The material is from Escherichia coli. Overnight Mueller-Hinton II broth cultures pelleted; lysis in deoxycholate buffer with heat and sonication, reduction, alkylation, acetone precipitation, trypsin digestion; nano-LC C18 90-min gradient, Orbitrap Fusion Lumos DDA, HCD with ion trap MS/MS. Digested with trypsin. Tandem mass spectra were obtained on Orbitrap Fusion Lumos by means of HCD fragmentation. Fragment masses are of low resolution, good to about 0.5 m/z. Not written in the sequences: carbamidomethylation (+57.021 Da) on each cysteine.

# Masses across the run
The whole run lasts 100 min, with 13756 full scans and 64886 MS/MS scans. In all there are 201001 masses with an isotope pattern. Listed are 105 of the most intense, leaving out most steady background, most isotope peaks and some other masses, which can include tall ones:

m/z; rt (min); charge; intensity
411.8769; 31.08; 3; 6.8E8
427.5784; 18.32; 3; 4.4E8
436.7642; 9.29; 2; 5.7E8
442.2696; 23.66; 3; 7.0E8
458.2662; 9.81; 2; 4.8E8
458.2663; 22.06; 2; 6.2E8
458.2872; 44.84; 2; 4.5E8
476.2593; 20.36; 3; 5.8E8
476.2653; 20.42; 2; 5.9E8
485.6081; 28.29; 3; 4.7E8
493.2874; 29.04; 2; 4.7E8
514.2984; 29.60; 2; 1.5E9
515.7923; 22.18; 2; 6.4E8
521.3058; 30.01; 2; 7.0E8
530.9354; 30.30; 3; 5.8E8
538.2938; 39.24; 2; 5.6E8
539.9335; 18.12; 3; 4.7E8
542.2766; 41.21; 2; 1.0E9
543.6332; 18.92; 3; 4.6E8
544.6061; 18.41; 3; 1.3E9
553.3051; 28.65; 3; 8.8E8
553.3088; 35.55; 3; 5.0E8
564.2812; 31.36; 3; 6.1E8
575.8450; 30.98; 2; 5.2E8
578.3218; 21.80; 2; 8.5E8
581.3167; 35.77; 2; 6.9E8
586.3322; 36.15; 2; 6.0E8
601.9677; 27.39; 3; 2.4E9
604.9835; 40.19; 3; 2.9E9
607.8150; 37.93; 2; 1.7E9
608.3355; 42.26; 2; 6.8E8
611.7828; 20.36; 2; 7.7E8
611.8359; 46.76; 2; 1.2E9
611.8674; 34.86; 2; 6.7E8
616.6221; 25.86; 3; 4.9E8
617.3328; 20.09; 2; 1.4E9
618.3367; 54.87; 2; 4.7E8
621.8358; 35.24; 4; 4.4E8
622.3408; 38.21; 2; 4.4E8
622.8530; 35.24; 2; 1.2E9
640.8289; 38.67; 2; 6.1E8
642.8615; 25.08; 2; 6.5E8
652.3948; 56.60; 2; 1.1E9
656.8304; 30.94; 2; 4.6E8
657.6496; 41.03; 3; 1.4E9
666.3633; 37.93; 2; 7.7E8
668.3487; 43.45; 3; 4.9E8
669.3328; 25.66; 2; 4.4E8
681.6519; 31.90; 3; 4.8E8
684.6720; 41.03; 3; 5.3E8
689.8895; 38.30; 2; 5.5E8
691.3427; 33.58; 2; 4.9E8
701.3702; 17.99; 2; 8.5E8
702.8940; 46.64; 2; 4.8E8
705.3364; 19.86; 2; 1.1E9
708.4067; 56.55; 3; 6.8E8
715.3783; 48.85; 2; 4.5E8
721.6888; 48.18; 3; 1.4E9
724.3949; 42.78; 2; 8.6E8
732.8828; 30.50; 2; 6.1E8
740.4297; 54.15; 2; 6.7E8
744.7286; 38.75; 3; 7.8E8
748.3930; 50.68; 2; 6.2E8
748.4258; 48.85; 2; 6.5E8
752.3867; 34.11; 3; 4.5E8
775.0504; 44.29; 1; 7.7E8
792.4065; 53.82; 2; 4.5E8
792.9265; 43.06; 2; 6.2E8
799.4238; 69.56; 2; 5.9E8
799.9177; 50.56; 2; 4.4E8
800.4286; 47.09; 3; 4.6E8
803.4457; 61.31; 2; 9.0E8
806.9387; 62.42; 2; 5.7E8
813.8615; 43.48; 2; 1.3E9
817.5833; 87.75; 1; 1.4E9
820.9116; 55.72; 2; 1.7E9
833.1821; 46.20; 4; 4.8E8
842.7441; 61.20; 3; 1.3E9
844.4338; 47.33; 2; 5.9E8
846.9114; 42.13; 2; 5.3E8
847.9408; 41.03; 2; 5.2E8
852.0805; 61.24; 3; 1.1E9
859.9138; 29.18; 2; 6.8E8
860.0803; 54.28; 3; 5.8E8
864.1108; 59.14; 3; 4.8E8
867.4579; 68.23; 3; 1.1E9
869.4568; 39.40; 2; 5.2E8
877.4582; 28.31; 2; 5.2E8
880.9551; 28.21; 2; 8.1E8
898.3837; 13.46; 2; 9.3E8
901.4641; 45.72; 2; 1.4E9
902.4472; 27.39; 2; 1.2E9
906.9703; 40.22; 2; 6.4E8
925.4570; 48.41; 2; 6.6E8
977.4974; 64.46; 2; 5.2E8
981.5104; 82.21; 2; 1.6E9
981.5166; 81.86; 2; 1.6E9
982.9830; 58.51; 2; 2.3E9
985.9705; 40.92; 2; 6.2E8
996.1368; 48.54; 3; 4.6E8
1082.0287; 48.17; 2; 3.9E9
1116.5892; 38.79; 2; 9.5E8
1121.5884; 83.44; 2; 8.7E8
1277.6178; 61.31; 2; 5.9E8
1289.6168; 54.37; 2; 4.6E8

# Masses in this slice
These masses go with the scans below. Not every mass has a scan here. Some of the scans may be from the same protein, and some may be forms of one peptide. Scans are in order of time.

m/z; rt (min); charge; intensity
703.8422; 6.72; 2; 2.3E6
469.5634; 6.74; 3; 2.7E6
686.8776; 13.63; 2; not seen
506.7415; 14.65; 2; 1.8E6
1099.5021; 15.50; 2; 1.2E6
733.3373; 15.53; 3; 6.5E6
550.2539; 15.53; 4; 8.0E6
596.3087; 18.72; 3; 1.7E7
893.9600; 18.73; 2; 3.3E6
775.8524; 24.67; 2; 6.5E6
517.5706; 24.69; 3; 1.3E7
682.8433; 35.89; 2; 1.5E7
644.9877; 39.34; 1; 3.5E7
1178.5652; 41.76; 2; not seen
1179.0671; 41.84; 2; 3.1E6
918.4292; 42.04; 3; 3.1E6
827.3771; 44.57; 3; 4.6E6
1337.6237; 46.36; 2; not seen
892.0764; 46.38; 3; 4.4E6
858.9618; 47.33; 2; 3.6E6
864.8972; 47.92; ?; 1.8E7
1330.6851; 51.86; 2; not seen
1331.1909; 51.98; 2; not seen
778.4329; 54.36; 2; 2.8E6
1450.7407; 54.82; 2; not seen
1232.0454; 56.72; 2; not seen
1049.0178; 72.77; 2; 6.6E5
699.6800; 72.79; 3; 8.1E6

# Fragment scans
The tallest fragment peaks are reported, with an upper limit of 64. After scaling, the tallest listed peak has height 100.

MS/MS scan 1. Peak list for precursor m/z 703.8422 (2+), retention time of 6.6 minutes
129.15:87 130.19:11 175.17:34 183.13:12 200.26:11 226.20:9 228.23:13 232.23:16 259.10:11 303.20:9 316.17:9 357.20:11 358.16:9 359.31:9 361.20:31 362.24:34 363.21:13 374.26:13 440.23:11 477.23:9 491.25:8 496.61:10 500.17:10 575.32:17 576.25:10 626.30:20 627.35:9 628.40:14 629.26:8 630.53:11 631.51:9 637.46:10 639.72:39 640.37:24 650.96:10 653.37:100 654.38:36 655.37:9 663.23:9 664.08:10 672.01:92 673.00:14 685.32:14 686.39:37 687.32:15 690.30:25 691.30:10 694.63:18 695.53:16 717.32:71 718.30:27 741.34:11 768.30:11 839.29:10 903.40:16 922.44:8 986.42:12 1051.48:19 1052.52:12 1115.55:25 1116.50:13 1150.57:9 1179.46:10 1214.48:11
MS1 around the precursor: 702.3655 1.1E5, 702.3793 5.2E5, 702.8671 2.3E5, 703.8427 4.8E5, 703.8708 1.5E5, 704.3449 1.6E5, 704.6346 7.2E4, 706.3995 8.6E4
Interpreted peaks:
175.17 y1
303.20 y2
374.26 y3
717.32 y6
903.40 y8
1179.46 y10
639.72 y11²⁺
228.23 b2
357.20 b3
575.32 b5
690.30 b6
1214.48 b11-H2O
200.26 a2
691.30 b6 13C
718.30 y6 13C
Sequence: KVEM(+15.99)ADPM(+15.99)VAQR 0.99

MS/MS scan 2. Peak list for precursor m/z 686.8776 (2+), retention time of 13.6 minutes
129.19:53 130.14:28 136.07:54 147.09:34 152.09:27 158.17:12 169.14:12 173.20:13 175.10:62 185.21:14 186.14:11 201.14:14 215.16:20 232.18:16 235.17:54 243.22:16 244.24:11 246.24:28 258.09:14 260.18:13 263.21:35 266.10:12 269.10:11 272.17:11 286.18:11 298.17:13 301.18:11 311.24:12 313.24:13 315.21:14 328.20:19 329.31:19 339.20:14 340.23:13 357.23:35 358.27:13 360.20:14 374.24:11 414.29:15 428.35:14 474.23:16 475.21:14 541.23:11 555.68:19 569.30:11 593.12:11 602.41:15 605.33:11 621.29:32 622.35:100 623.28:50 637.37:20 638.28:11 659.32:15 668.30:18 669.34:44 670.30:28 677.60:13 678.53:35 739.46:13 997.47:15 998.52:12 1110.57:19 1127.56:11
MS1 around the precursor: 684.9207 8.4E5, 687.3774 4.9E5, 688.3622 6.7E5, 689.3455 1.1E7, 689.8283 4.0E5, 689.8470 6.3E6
Interpreted peaks:
147.09 y1
246.24 y2
474.23 y4
602.41 y5
739.46 y6
997.47 y8
1110.57 y9
637.37 y10²⁺
263.21 b2
1127.56 b9
357.23 y3-H2O
235.17 a2
136.07 immonium Y
Sequence: VYLEEHKVEVK 0.99

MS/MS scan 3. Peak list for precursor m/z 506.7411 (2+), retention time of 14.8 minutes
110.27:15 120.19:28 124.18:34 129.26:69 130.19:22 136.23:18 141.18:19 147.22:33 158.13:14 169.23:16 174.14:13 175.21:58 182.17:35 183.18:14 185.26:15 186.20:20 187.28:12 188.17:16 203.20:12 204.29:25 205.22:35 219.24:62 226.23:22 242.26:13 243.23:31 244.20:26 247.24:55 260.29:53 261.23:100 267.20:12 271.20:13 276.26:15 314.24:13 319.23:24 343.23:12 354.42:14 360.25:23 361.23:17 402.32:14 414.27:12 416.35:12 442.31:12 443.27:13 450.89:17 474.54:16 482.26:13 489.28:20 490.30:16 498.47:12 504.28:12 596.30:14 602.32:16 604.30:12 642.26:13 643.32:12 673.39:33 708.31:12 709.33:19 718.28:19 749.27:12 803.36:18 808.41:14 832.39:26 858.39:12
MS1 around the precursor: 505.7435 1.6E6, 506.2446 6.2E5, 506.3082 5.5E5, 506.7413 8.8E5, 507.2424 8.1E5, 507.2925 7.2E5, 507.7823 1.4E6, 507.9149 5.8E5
Interpreted peaks:
147.22 y1
204.29 y2
319.23 y3
482.26 y4
596.30 y5
709.33 y6
808.41 y7
205.22 b2
129.26 y1-H2O
186.20 y2-H2O
276.26 a3
136.23 immonium Y
Sequence: GM(+15.99)VLNYN(+0.98)GK 0.90

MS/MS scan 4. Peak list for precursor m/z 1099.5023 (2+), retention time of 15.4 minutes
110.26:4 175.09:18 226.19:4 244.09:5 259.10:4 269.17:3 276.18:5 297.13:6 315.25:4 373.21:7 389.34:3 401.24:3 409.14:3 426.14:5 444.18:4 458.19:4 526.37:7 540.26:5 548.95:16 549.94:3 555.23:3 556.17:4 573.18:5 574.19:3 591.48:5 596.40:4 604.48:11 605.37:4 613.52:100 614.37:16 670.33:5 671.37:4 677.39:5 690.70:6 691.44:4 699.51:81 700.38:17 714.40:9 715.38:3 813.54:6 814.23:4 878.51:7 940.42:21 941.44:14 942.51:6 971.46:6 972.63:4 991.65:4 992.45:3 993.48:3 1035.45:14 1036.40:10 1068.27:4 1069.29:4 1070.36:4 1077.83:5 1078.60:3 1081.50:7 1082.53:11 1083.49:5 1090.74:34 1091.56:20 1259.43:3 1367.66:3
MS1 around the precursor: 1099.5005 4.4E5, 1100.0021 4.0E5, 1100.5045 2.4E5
Interpreted peaks:
175.09 y1
276.18 y2
389.34 y3
526.37 y4
714.40 y6
940.42 y8
548.95 y9²⁺
699.51 y12²⁺
813.54 y14²⁺
1035.45 y18²⁺
315.25 b3
444.18 b4
573.18 b5
259.10 y2-NH3
596.40 y5-NH3
604.48 y10-H2O²⁺
297.13 b3-H2O
426.14 b4-H2O
555.23 b5-H2O
556.17 b5-NH3
613.52 y5 or y10²⁺
1090.74 prec-H2O²⁺
110.26 immonium H
715.38 y6 13C
941.44 y8 13C
Sequence: EANEEIDGDERPETSHLTR 0.98

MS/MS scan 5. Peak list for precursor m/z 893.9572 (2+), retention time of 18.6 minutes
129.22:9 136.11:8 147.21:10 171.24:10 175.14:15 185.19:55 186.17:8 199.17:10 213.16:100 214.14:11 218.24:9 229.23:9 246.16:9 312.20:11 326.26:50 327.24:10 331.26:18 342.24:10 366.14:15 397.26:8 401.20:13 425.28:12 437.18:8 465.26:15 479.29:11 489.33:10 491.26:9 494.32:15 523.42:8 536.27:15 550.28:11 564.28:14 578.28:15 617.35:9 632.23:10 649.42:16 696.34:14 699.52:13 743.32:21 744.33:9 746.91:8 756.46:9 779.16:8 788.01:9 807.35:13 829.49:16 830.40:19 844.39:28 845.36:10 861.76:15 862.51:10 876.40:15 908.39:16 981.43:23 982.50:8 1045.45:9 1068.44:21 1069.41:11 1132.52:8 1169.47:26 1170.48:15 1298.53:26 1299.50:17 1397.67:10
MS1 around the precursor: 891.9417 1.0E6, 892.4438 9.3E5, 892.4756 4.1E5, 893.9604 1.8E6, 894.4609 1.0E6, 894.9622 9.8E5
Interpreted peaks:
175.14 y1
246.16 y2
489.33 y5
807.35 y8
908.39 y9
1045.45 y10
523.42 y10²⁺
1132.52 y11
617.35 y12²⁺
788.01 y15²⁺
213.16 b2
326.26 b3
425.28 b4
1298.53 b12
536.27 b5-H2O
185.19 a2
397.26 a4
1299.50 b12 13C
Sequence: IVLVETSHTGNM(+15.99)GSVAR 0.99

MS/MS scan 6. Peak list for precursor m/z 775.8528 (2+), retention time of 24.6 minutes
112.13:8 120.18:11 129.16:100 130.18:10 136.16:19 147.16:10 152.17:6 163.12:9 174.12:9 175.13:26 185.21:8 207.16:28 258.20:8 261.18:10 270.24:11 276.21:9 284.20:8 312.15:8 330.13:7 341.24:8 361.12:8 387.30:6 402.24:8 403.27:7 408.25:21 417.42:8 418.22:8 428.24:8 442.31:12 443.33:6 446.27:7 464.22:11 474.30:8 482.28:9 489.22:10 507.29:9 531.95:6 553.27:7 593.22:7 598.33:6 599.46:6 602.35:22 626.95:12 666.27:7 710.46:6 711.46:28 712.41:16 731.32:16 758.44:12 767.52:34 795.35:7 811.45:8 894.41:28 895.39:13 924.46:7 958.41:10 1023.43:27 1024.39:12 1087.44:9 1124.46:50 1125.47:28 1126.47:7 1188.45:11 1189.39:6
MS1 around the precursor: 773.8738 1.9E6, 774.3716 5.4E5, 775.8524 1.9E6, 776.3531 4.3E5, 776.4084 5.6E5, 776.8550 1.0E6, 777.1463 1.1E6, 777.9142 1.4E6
Interpreted peaks:
175.13 y1
482.28 y3
553.27 y4
666.27 y5
795.35 y6
958.41 y7
1087.44 y8
1188.45 y9
464.22 b4
593.22 b5
446.27 b4-H2O
207.16 a2
120.18 immonium F
136.16 immonium Y
1189.39 y9 13C
Sequence: SFKTEYELACM(+15.99)R 0.99

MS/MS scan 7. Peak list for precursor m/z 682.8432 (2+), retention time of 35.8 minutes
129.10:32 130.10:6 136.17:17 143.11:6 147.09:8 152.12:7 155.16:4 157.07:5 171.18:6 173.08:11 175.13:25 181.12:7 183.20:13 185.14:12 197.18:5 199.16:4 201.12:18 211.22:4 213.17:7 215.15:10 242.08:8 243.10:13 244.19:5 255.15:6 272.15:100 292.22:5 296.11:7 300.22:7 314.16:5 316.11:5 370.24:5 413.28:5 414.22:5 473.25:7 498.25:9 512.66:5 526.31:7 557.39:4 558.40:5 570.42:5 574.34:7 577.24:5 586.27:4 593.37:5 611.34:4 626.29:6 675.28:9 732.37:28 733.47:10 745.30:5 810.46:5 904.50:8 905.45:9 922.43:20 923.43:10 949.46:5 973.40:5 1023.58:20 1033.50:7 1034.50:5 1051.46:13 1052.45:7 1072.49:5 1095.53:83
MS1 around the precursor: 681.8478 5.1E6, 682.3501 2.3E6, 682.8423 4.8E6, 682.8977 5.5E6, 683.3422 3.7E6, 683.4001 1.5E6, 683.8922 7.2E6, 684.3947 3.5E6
Interpreted peaks:
175.13 y1
473.25 y5
574.34 y6
675.28 y7
732.37 y8
922.43 y9
1051.46 y10
526.31 y10²⁺
201.12 b2
314.16 b3
949.46 b9
157.07 y1-H2O
904.50 y9-H2O
905.45 y9-NH3
1033.50 y10-H2O
183.20 b2-H2O
296.11 b3-H2O
173.08 a2
733.47 y8 13C
923.43 y9 13C
1052.45 y10 13C
Sequence: EALEW(+3.99)GTTGAGLR 0.90

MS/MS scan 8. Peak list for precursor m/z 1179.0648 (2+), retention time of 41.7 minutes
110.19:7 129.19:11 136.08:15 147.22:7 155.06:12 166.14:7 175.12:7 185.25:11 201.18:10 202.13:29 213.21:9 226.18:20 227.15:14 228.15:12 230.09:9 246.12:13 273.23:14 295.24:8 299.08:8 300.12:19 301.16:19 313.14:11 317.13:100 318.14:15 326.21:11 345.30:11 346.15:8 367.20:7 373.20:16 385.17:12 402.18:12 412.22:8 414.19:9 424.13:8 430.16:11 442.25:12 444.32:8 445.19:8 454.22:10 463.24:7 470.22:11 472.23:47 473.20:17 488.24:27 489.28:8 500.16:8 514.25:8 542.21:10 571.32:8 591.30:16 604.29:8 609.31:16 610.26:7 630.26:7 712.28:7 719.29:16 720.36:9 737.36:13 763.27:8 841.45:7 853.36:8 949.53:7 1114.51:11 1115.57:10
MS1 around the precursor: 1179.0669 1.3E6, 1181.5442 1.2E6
Interpreted peaks:
147.22 y1
246.12 y2
472.23 y4
609.31 y5
737.36 y6
949.53 y8
202.13 b2
317.13 b3
430.16 b4
454.22 y4-H2O
591.30 y5-H2O
299.08 b3-H2O
300.12 b3-NH3
412.22 b4-H2O
402.18 a4
110.19 immonium H
473.20 y4 13C
610.26 y5 13C
Sequence: SNDIPGAFDAANSM(+15.99)LVQHPEVK with an M+1 precursor 0.85 or something else 0.15

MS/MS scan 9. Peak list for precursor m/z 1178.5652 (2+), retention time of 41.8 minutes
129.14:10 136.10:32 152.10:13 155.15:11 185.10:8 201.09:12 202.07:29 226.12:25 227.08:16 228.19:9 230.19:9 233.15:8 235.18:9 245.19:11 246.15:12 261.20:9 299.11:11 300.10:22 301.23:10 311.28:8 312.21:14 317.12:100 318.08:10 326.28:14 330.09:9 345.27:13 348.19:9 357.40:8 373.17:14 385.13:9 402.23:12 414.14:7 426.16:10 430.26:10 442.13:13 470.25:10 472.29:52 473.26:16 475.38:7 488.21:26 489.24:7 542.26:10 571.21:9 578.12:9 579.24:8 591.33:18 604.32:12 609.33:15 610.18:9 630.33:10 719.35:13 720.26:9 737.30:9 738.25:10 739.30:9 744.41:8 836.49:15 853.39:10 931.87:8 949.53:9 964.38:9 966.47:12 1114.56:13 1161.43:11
Interpreted peaks:
246.15 y2
472.29 y4
609.33 y5
737.30 y6
836.49 y7
949.53 y8
202.07 b2
317.12 b3
430.26 b4
129.14 y1-H2O
591.33 y5-H2O
719.35 y6-H2O
185.10 b2-NH3
299.11 b3-H2O
300.10 b3-NH3
402.23 a4
473.26 y4 13C
Sequence: SNDIPGAFDAANSM(+15.99)LVQHPEVK 0.90

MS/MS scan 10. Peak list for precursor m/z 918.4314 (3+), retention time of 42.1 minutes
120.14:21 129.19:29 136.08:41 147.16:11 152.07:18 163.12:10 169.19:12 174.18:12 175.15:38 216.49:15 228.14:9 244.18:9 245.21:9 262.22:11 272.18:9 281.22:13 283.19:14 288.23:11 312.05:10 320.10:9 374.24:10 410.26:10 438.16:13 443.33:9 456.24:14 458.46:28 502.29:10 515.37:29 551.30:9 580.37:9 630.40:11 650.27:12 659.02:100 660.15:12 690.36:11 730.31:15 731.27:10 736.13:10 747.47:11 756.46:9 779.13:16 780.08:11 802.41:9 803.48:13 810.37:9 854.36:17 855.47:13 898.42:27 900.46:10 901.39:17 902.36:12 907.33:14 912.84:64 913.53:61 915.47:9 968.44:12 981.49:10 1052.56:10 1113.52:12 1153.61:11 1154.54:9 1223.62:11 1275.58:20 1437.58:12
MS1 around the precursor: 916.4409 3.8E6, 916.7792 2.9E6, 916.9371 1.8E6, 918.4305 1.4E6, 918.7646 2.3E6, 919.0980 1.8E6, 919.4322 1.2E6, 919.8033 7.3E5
Interpreted peaks:
175.15 y1
281.22 y4²⁺
690.36 y5
747.47 y6
374.24 y6²⁺
915.47 y8
458.46 y8²⁺
515.37 y9²⁺
630.40 y11²⁺
659.02 y12²⁺
736.13 y20³⁺
1223.62 b10
1437.58 b12
898.42 y8-NH3
272.18 b2-H2O
802.41 b6-NH3
163.12 a1
262.22 a2
730.31 y6-NH3 or y20-H2O³⁺
968.44 b17²⁺ or y18²⁺
912.84 prec-H2O³⁺
120.14 immonium F
Sequence: W(+3.99)VEERDLSGFVDGTENPAGEETRR 0.85 or something else 0.15

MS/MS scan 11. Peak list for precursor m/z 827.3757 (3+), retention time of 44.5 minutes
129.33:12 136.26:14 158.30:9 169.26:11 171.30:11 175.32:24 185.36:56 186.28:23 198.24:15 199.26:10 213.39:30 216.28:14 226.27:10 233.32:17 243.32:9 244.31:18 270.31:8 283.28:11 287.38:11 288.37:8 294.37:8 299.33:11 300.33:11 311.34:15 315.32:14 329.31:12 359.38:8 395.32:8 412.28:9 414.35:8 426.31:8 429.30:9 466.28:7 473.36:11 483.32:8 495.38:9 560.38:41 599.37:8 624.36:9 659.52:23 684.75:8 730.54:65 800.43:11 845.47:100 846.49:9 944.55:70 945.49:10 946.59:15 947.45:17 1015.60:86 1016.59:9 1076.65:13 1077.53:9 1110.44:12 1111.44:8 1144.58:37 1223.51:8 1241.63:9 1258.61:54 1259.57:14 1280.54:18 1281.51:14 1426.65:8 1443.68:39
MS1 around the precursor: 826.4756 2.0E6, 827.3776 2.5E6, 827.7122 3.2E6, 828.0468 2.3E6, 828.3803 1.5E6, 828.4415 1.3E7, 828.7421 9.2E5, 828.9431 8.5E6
Interpreted peaks:
175.32 y1
800.43 y6
947.45 y7
1110.44 y8
1223.51 y9
1280.54 y10
946.59 y17²⁺
1076.65 y19²⁺
216.28 b2
329.31 b3
426.31 b4
198.24 b2-H2O
311.34 b3-H2O
730.54 b7-NH3
944.55 b10-H2O
1144.58 b21-H2O²⁺
136.26 immonium Y
945.49 b10-H2O 13C
1111.44 y8 13C
1281.51 y10 13C
Sequence: QSLPYGTASGTHGLYFCAYCAR 0.90

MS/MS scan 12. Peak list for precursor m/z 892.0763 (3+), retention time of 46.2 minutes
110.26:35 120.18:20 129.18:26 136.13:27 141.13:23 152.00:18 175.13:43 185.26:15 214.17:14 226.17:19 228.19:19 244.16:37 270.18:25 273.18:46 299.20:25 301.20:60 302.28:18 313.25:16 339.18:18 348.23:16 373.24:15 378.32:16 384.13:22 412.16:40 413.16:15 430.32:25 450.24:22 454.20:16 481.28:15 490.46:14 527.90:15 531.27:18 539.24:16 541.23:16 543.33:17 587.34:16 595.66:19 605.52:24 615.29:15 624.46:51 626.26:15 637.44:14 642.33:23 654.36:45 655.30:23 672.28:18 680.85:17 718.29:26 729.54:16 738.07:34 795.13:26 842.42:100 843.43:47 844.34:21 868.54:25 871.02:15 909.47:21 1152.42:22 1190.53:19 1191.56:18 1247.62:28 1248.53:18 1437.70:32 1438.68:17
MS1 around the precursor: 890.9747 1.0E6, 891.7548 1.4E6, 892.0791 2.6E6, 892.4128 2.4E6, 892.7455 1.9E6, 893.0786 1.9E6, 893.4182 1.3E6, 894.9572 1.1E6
Interpreted peaks:
175.13 y1
450.24 y4
587.34 y5
373.24 y7²⁺
842.42 y8
490.46 y9²⁺
1190.53 y11
1247.62 y12
624.46 y12²⁺
680.85 y13²⁺
738.07 y14²⁺
531.27 b5
141.13 b2-H2O
270.18 b3-H2O
384.13 b4-H2O
110.26 immonium H
120.18 immonium F
843.43 y8 13C
1191.56 y11 13C
1248.53 y12 13C
Sequence: GTENEDFM(+15.99)FLNLGPNHPSAHGAFR 0.90

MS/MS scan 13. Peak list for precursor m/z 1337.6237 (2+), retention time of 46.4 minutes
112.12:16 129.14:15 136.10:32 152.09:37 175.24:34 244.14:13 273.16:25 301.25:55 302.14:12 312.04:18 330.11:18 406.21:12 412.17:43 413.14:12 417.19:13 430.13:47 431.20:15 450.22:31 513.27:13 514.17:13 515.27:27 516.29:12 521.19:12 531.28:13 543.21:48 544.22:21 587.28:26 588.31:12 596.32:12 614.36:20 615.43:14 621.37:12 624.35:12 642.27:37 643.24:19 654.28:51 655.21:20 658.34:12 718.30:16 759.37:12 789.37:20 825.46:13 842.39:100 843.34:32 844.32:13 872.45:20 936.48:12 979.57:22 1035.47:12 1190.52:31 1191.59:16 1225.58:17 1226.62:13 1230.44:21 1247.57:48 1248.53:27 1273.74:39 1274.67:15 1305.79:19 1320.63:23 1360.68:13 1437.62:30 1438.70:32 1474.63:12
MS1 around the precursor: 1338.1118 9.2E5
Same neutral mass as scan 12, at another charge and at about the same time. The peaks in common include that scan's b5, y1, y4, y5, y8, y11, y12 and y12²⁺.
Interpreted peaks:
175.24 y1
450.22 y4
587.28 y5
658.34 y6
842.39 y8
979.57 y9
1190.52 y11
1247.57 y12
624.35 y12²⁺
1360.68 y13
1474.63 y14
531.28 b5
825.46 y8-NH3
513.27 b5-H2O
588.31 y5 13C
843.34 y8 13C
1191.59 y11 13C
1248.53 y12 13C
Sequence: GTENEDFM(+15.99)FLNLGPNHPSAHGAFR 0.90

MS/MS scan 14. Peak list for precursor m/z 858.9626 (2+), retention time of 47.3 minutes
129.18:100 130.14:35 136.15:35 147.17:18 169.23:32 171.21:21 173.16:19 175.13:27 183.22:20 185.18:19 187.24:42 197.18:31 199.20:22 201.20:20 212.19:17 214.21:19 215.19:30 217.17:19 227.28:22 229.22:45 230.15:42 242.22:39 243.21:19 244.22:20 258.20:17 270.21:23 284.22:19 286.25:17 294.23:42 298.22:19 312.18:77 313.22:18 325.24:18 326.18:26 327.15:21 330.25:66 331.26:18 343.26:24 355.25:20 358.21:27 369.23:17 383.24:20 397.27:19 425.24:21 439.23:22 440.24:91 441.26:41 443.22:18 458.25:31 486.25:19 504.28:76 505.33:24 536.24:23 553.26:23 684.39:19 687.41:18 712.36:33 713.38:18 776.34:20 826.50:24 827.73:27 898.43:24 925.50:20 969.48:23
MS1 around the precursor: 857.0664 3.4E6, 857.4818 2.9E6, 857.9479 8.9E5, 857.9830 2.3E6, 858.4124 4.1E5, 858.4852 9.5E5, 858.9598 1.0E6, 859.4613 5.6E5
Interpreted peaks:
147.17 y1
294.23 y2
504.28 y4
776.34 y7
229.22 b2
330.25 b3
443.22 b4
684.39 b6
129.18 y1-H2O
486.25 y4-H2O
312.18 b3-H2O
425.24 b4-H2O
553.26 b5-H2O
201.20 a2
505.33 y4 13C
Sequence: IDTLQLASVGNTPLM(+15.99)K 0.99

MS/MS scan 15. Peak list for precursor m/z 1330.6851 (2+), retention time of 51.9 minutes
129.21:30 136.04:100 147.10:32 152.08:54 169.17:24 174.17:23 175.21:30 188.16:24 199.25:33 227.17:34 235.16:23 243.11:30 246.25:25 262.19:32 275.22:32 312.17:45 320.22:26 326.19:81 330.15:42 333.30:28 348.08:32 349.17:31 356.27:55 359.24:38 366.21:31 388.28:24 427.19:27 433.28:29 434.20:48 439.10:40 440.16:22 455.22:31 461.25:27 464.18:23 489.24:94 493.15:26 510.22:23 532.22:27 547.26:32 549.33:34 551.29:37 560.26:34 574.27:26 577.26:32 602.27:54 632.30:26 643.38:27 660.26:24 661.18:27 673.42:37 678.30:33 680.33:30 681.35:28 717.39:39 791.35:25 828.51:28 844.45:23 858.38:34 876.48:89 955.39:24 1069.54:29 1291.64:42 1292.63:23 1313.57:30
Interpreted peaks:
147.10 y1
246.25 y2
333.30 y3
434.20 y4
547.26 y5
717.39 y7
1291.64 y12
235.16 b2
678.30 b6
791.35 b7
643.38 y6-NH3
661.18 b6-NH3
660.26 b6-H2O or y6
828.51 y15²⁺ or y8-NH3
1292.63 y12 13C
Sequence: YANQSNITIIHNPDYAQGLLTSVK 0.99

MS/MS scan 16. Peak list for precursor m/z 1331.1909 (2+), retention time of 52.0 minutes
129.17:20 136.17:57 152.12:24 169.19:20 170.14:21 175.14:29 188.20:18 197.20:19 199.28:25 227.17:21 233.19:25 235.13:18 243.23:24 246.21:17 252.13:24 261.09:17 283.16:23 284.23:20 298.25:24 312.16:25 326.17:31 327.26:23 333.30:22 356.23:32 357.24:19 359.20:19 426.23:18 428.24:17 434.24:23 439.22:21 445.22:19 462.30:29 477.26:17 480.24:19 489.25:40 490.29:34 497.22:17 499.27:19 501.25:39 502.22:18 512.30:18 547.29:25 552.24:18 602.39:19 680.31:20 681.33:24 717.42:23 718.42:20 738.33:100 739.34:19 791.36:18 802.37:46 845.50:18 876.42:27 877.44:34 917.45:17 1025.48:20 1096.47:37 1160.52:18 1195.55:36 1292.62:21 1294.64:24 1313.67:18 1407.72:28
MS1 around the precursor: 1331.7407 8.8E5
Interpreted peaks:
246.21 y2
333.30 y3
434.24 y4
717.42 y7
845.50 y8
235.13 b2
477.26 b4
791.36 b7
129.17 y1-H2O
547.29 y5 or b5-NH3
Sequence: YANQSNITIIHNPDYAQGLLTSVK with an M+1 precursor 0.65 or YANQSNITIIHNPDYAQ(+0.98)GLLTSVK 0.15 or something else 0.20

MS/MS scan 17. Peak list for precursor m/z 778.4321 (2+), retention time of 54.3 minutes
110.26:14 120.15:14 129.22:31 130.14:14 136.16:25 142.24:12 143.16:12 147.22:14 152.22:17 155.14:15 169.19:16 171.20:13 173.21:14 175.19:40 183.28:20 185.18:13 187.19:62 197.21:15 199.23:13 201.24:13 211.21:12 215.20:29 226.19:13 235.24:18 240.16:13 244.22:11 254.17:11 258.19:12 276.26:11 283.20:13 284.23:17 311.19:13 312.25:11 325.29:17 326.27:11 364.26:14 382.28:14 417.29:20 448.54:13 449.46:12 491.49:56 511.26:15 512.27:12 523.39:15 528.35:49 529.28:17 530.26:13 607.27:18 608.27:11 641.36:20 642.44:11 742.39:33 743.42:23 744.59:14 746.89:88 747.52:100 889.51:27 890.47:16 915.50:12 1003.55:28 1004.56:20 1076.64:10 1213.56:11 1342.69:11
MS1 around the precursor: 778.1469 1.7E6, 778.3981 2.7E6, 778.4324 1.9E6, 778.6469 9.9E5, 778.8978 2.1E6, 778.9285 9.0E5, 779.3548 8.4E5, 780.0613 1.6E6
Interpreted peaks:
175.19 y1
528.35 y5
641.36 y6
742.39 y7
889.51 y8
1003.55 y9
1213.56 y11
607.27 y11²⁺
215.20 b2
915.50 b9
511.26 y5-NH3
197.21 b2-H2O
325.29 b4-H2O
187.19 a2
258.19 a3
120.15 immonium F
529.28 y5 13C
642.44 y6 13C
890.47 y8 13C
1004.56 y9 13C
Sequence: TLAGPLNFTLPAGQR 0.99

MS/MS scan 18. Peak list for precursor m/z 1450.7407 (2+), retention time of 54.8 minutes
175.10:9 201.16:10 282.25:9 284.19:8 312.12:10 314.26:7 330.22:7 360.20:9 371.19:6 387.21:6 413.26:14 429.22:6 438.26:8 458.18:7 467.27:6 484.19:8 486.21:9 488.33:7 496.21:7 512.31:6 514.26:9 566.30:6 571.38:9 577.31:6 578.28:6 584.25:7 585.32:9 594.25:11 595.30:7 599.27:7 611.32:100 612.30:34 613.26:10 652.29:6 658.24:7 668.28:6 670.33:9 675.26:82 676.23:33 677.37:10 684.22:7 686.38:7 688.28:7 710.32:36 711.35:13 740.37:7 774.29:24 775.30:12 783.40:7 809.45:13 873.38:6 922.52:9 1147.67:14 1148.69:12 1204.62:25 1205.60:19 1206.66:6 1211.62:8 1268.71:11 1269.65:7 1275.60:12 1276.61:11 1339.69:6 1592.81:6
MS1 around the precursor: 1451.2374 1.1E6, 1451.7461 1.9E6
Interpreted peaks:
175.10 y1
360.20 y3
578.28 y5
675.26 y6
774.29 y7
873.38 y8
1211.62 y11
1268.71 y12
1339.69 y13
201.16 b2
429.22 b4
688.28 b7
658.24 y6-NH3
282.25 b3-H2O
512.31 b5-H2O
670.33 b7-H2O
783.40 b8-H2O
676.23 y6 13C
775.30 y7 13C
1269.65 y12 13C
Sequence: VTVETTGIDSEITSQAGPQLVVPAM(+15.99)NAR 0.90

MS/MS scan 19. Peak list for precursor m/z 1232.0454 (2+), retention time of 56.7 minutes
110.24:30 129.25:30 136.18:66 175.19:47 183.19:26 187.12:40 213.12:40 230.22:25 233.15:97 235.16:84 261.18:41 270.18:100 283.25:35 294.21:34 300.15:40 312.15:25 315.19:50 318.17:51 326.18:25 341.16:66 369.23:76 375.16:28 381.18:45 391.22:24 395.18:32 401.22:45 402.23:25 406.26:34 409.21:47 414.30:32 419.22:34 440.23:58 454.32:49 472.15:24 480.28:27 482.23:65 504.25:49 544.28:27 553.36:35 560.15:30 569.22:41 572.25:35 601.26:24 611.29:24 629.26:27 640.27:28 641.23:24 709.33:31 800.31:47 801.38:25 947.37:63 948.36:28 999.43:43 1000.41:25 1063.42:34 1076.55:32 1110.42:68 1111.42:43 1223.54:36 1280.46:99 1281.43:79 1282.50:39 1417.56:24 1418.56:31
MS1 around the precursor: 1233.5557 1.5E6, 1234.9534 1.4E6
Relative to scan 11, this peptide measures about 17.03 Da lighter. Shared peaks include that scan's y1, y6, y7, y8, y10 and y19²⁺. Moved by the same mass: that scan's b3 to 312.15, b4 to 409.21.
Interpreted peaks:
175.19 y1
406.26 y3
569.22 y4
640.27 y5
800.31 y6
947.37 y7
1110.42 y8
1280.46 y10
1417.56 y11
709.33 y11²⁺
1076.55 y19²⁺
312.15 b3
409.21 b4
572.25 b5
629.26 b6
801.38 b8
294.21 b3-H2O
391.22 b4-H2O
611.29 b6-H2O
381.18 a4
544.28 a5
601.26 a6
110.24 immonium H
136.18 immonium Y
948.36 y7 13C
1111.42 y8 13C
1281.43 y10 13C
Sequence: (-17.03)-QSLPYGTASGTHGLYFCAYCAR 0.99

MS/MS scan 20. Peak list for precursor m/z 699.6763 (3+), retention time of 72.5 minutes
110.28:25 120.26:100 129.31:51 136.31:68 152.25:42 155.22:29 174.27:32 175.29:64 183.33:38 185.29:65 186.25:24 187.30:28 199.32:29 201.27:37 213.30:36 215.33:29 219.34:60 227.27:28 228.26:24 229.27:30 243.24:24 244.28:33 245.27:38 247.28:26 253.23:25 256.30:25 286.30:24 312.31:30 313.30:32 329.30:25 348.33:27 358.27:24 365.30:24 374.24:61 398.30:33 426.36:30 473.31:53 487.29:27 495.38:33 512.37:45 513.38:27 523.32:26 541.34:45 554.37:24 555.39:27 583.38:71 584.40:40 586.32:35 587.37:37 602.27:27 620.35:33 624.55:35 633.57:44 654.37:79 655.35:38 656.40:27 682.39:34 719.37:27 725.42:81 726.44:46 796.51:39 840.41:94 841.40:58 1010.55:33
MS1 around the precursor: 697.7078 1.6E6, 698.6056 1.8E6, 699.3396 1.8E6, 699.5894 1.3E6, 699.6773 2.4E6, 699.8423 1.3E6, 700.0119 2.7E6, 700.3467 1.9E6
Interpreted peaks:
175.29 y1
365.30 y2
183.33 y2²⁺
512.37 y3
583.38 y4
654.37 y5
725.42 y6
840.41 y7
1010.55 y9
633.57 y12²⁺
247.28 b2
620.35 b5
719.37 b6
229.27 b2-H2O
473.31 b4-H2O
602.27 b5-H2O
120.26 immonium F
655.35 y5 13C
726.44 y6 13C
841.40 y7 13C
Sequence: FVDEEVLPGTGLDAAAFW(+3.99)R 0.90

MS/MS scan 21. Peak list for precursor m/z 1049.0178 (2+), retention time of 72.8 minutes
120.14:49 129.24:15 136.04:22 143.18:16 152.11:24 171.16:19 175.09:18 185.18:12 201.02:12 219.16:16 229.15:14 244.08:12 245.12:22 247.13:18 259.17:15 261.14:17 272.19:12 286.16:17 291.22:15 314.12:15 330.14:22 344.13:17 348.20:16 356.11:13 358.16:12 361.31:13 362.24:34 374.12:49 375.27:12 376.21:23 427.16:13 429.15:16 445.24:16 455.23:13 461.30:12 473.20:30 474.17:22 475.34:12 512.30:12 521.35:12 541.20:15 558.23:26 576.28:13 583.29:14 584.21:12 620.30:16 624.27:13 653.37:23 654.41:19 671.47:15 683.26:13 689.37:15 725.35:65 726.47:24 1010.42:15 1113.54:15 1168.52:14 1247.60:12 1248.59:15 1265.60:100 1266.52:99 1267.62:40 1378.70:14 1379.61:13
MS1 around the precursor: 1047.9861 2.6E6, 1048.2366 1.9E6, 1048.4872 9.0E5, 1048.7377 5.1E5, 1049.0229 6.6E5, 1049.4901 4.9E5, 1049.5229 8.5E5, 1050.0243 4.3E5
Same neutral mass as scan 20, at another charge and at about the same time. The peaks in common include that scan's b2, b5, y1, y3, y4, y6 and y9.
Interpreted peaks:
175.09 y1
512.30 y3
583.29 y4
725.35 y6
1010.42 y9
1168.52 y11
1265.60 y12
1378.70 y13
247.13 b2
362.24 b3
620.30 b5
348.20 y2-NH3
1247.60 y12-H2O
1248.59 y12-NH3
229.15 b2-H2O
344.13 b3-H2O
473.20 b4-H2O
219.16 a2
726.47 y6 13C
1266.52 y12 13C
1379.61 y13 13C
Sequence: FVDEEVLPGTGLDAAAFW(+3.99)R 0.85 or something else 0.15

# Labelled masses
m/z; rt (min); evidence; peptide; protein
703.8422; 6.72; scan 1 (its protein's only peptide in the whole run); KVEM(+15.99)ADPM(+15.99)VAQR; ybaK (rests on one peptide)
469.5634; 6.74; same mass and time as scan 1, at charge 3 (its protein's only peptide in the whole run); KVEM(+15.99)ADPM(+15.99)VAQR; ybaK (rests on one peptide)
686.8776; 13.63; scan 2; VYLEEHKVEVK; glk
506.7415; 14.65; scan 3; GM(+15.99)VLNYN(+0.98)GK; yeiP
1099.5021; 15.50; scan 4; EANEEIDGDERPETSHLTR; yfeX
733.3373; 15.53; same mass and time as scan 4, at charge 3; EANEEIDGDERPETSHLTR; yfeX
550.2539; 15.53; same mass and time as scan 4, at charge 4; EANEEIDGDERPETSHLTR; yfeX
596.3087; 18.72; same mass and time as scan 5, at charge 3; IVLVETSHTGNM(+15.99)GSVAR; trmJ
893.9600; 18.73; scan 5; IVLVETSHTGNM(+15.99)GSVAR; trmJ
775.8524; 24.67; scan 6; SFKTEYELACM(+15.99)R; pepQ
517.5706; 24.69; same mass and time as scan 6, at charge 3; SFKTEYELACM(+15.99)R; pepQ
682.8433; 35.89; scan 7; EALEW(+3.99)GTTGAGLR; nuoC
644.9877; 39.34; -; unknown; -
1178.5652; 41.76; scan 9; SNDIPGAFDAANSM(+15.99)LVQHPEVK; araF
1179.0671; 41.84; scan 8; SNDIPGAFDAANSM(+15.99)LVQHPEVK with an M+1 precursor; araF
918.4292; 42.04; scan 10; W(+3.99)VEERDLSGFVDGTENPAGEETRR; yfeX
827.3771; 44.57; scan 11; QSLPYGTASGTHGLYFCAYCAR; yfeX
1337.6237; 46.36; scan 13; GTENEDFM(+15.99)FLNLGPNHPSAHGAFR; nuoC
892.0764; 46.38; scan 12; GTENEDFM(+15.99)FLNLGPNHPSAHGAFR; nuoC
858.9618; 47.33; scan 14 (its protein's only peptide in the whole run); IDTLQLASVGNTPLM(+15.99)K; treR (rests on one peptide)
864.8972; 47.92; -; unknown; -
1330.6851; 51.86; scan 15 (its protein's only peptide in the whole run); YANQSNITIIHNPDYAQGLLTSVK; mocA (rests on one peptide)
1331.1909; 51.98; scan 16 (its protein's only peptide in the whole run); YANQSNITIIHNPDYAQGLLTSVK with an M+1 precursor (uncertain); mocA, if the peptide is right (rests on one peptide)
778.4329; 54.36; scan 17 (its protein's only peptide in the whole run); TLAGPLNFTLPAGQR; cydD (rests on one peptide)
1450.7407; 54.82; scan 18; VTVETTGIDSEITSQAGPQLVVPAM(+15.99)NAR; glcB
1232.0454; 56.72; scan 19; (-17.03)-QSLPYGTASGTHGLYFCAYCAR; yfeX
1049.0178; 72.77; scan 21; FVDEEVLPGTGLDAAAFW(+3.99)R; glcB
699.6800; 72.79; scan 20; FVDEEVLPGTGLDAAAFW(+3.99)R; glcB

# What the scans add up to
- Scans 4, 10, 11 and 19: 3 peptides of Dye-decolorizing peroxidase YfeX (yfeX, Q8XBI9). These scans cover residues 132-155, 200-218 and 233-254 of its 299 residues.
- Scans 7, 12 and 13: 2 peptides of NADH-quinone oxidoreductase subunit C/D (nuoC, Q8XCW9). These scans cover residues 209-232 and 418-430 of its 600 residues.
- Scans 18, 20 and 21: 2 peptides of Malate synthase G (glcB, P37330). These scans cover residues 19-37 and 98-125 of its 723 residues.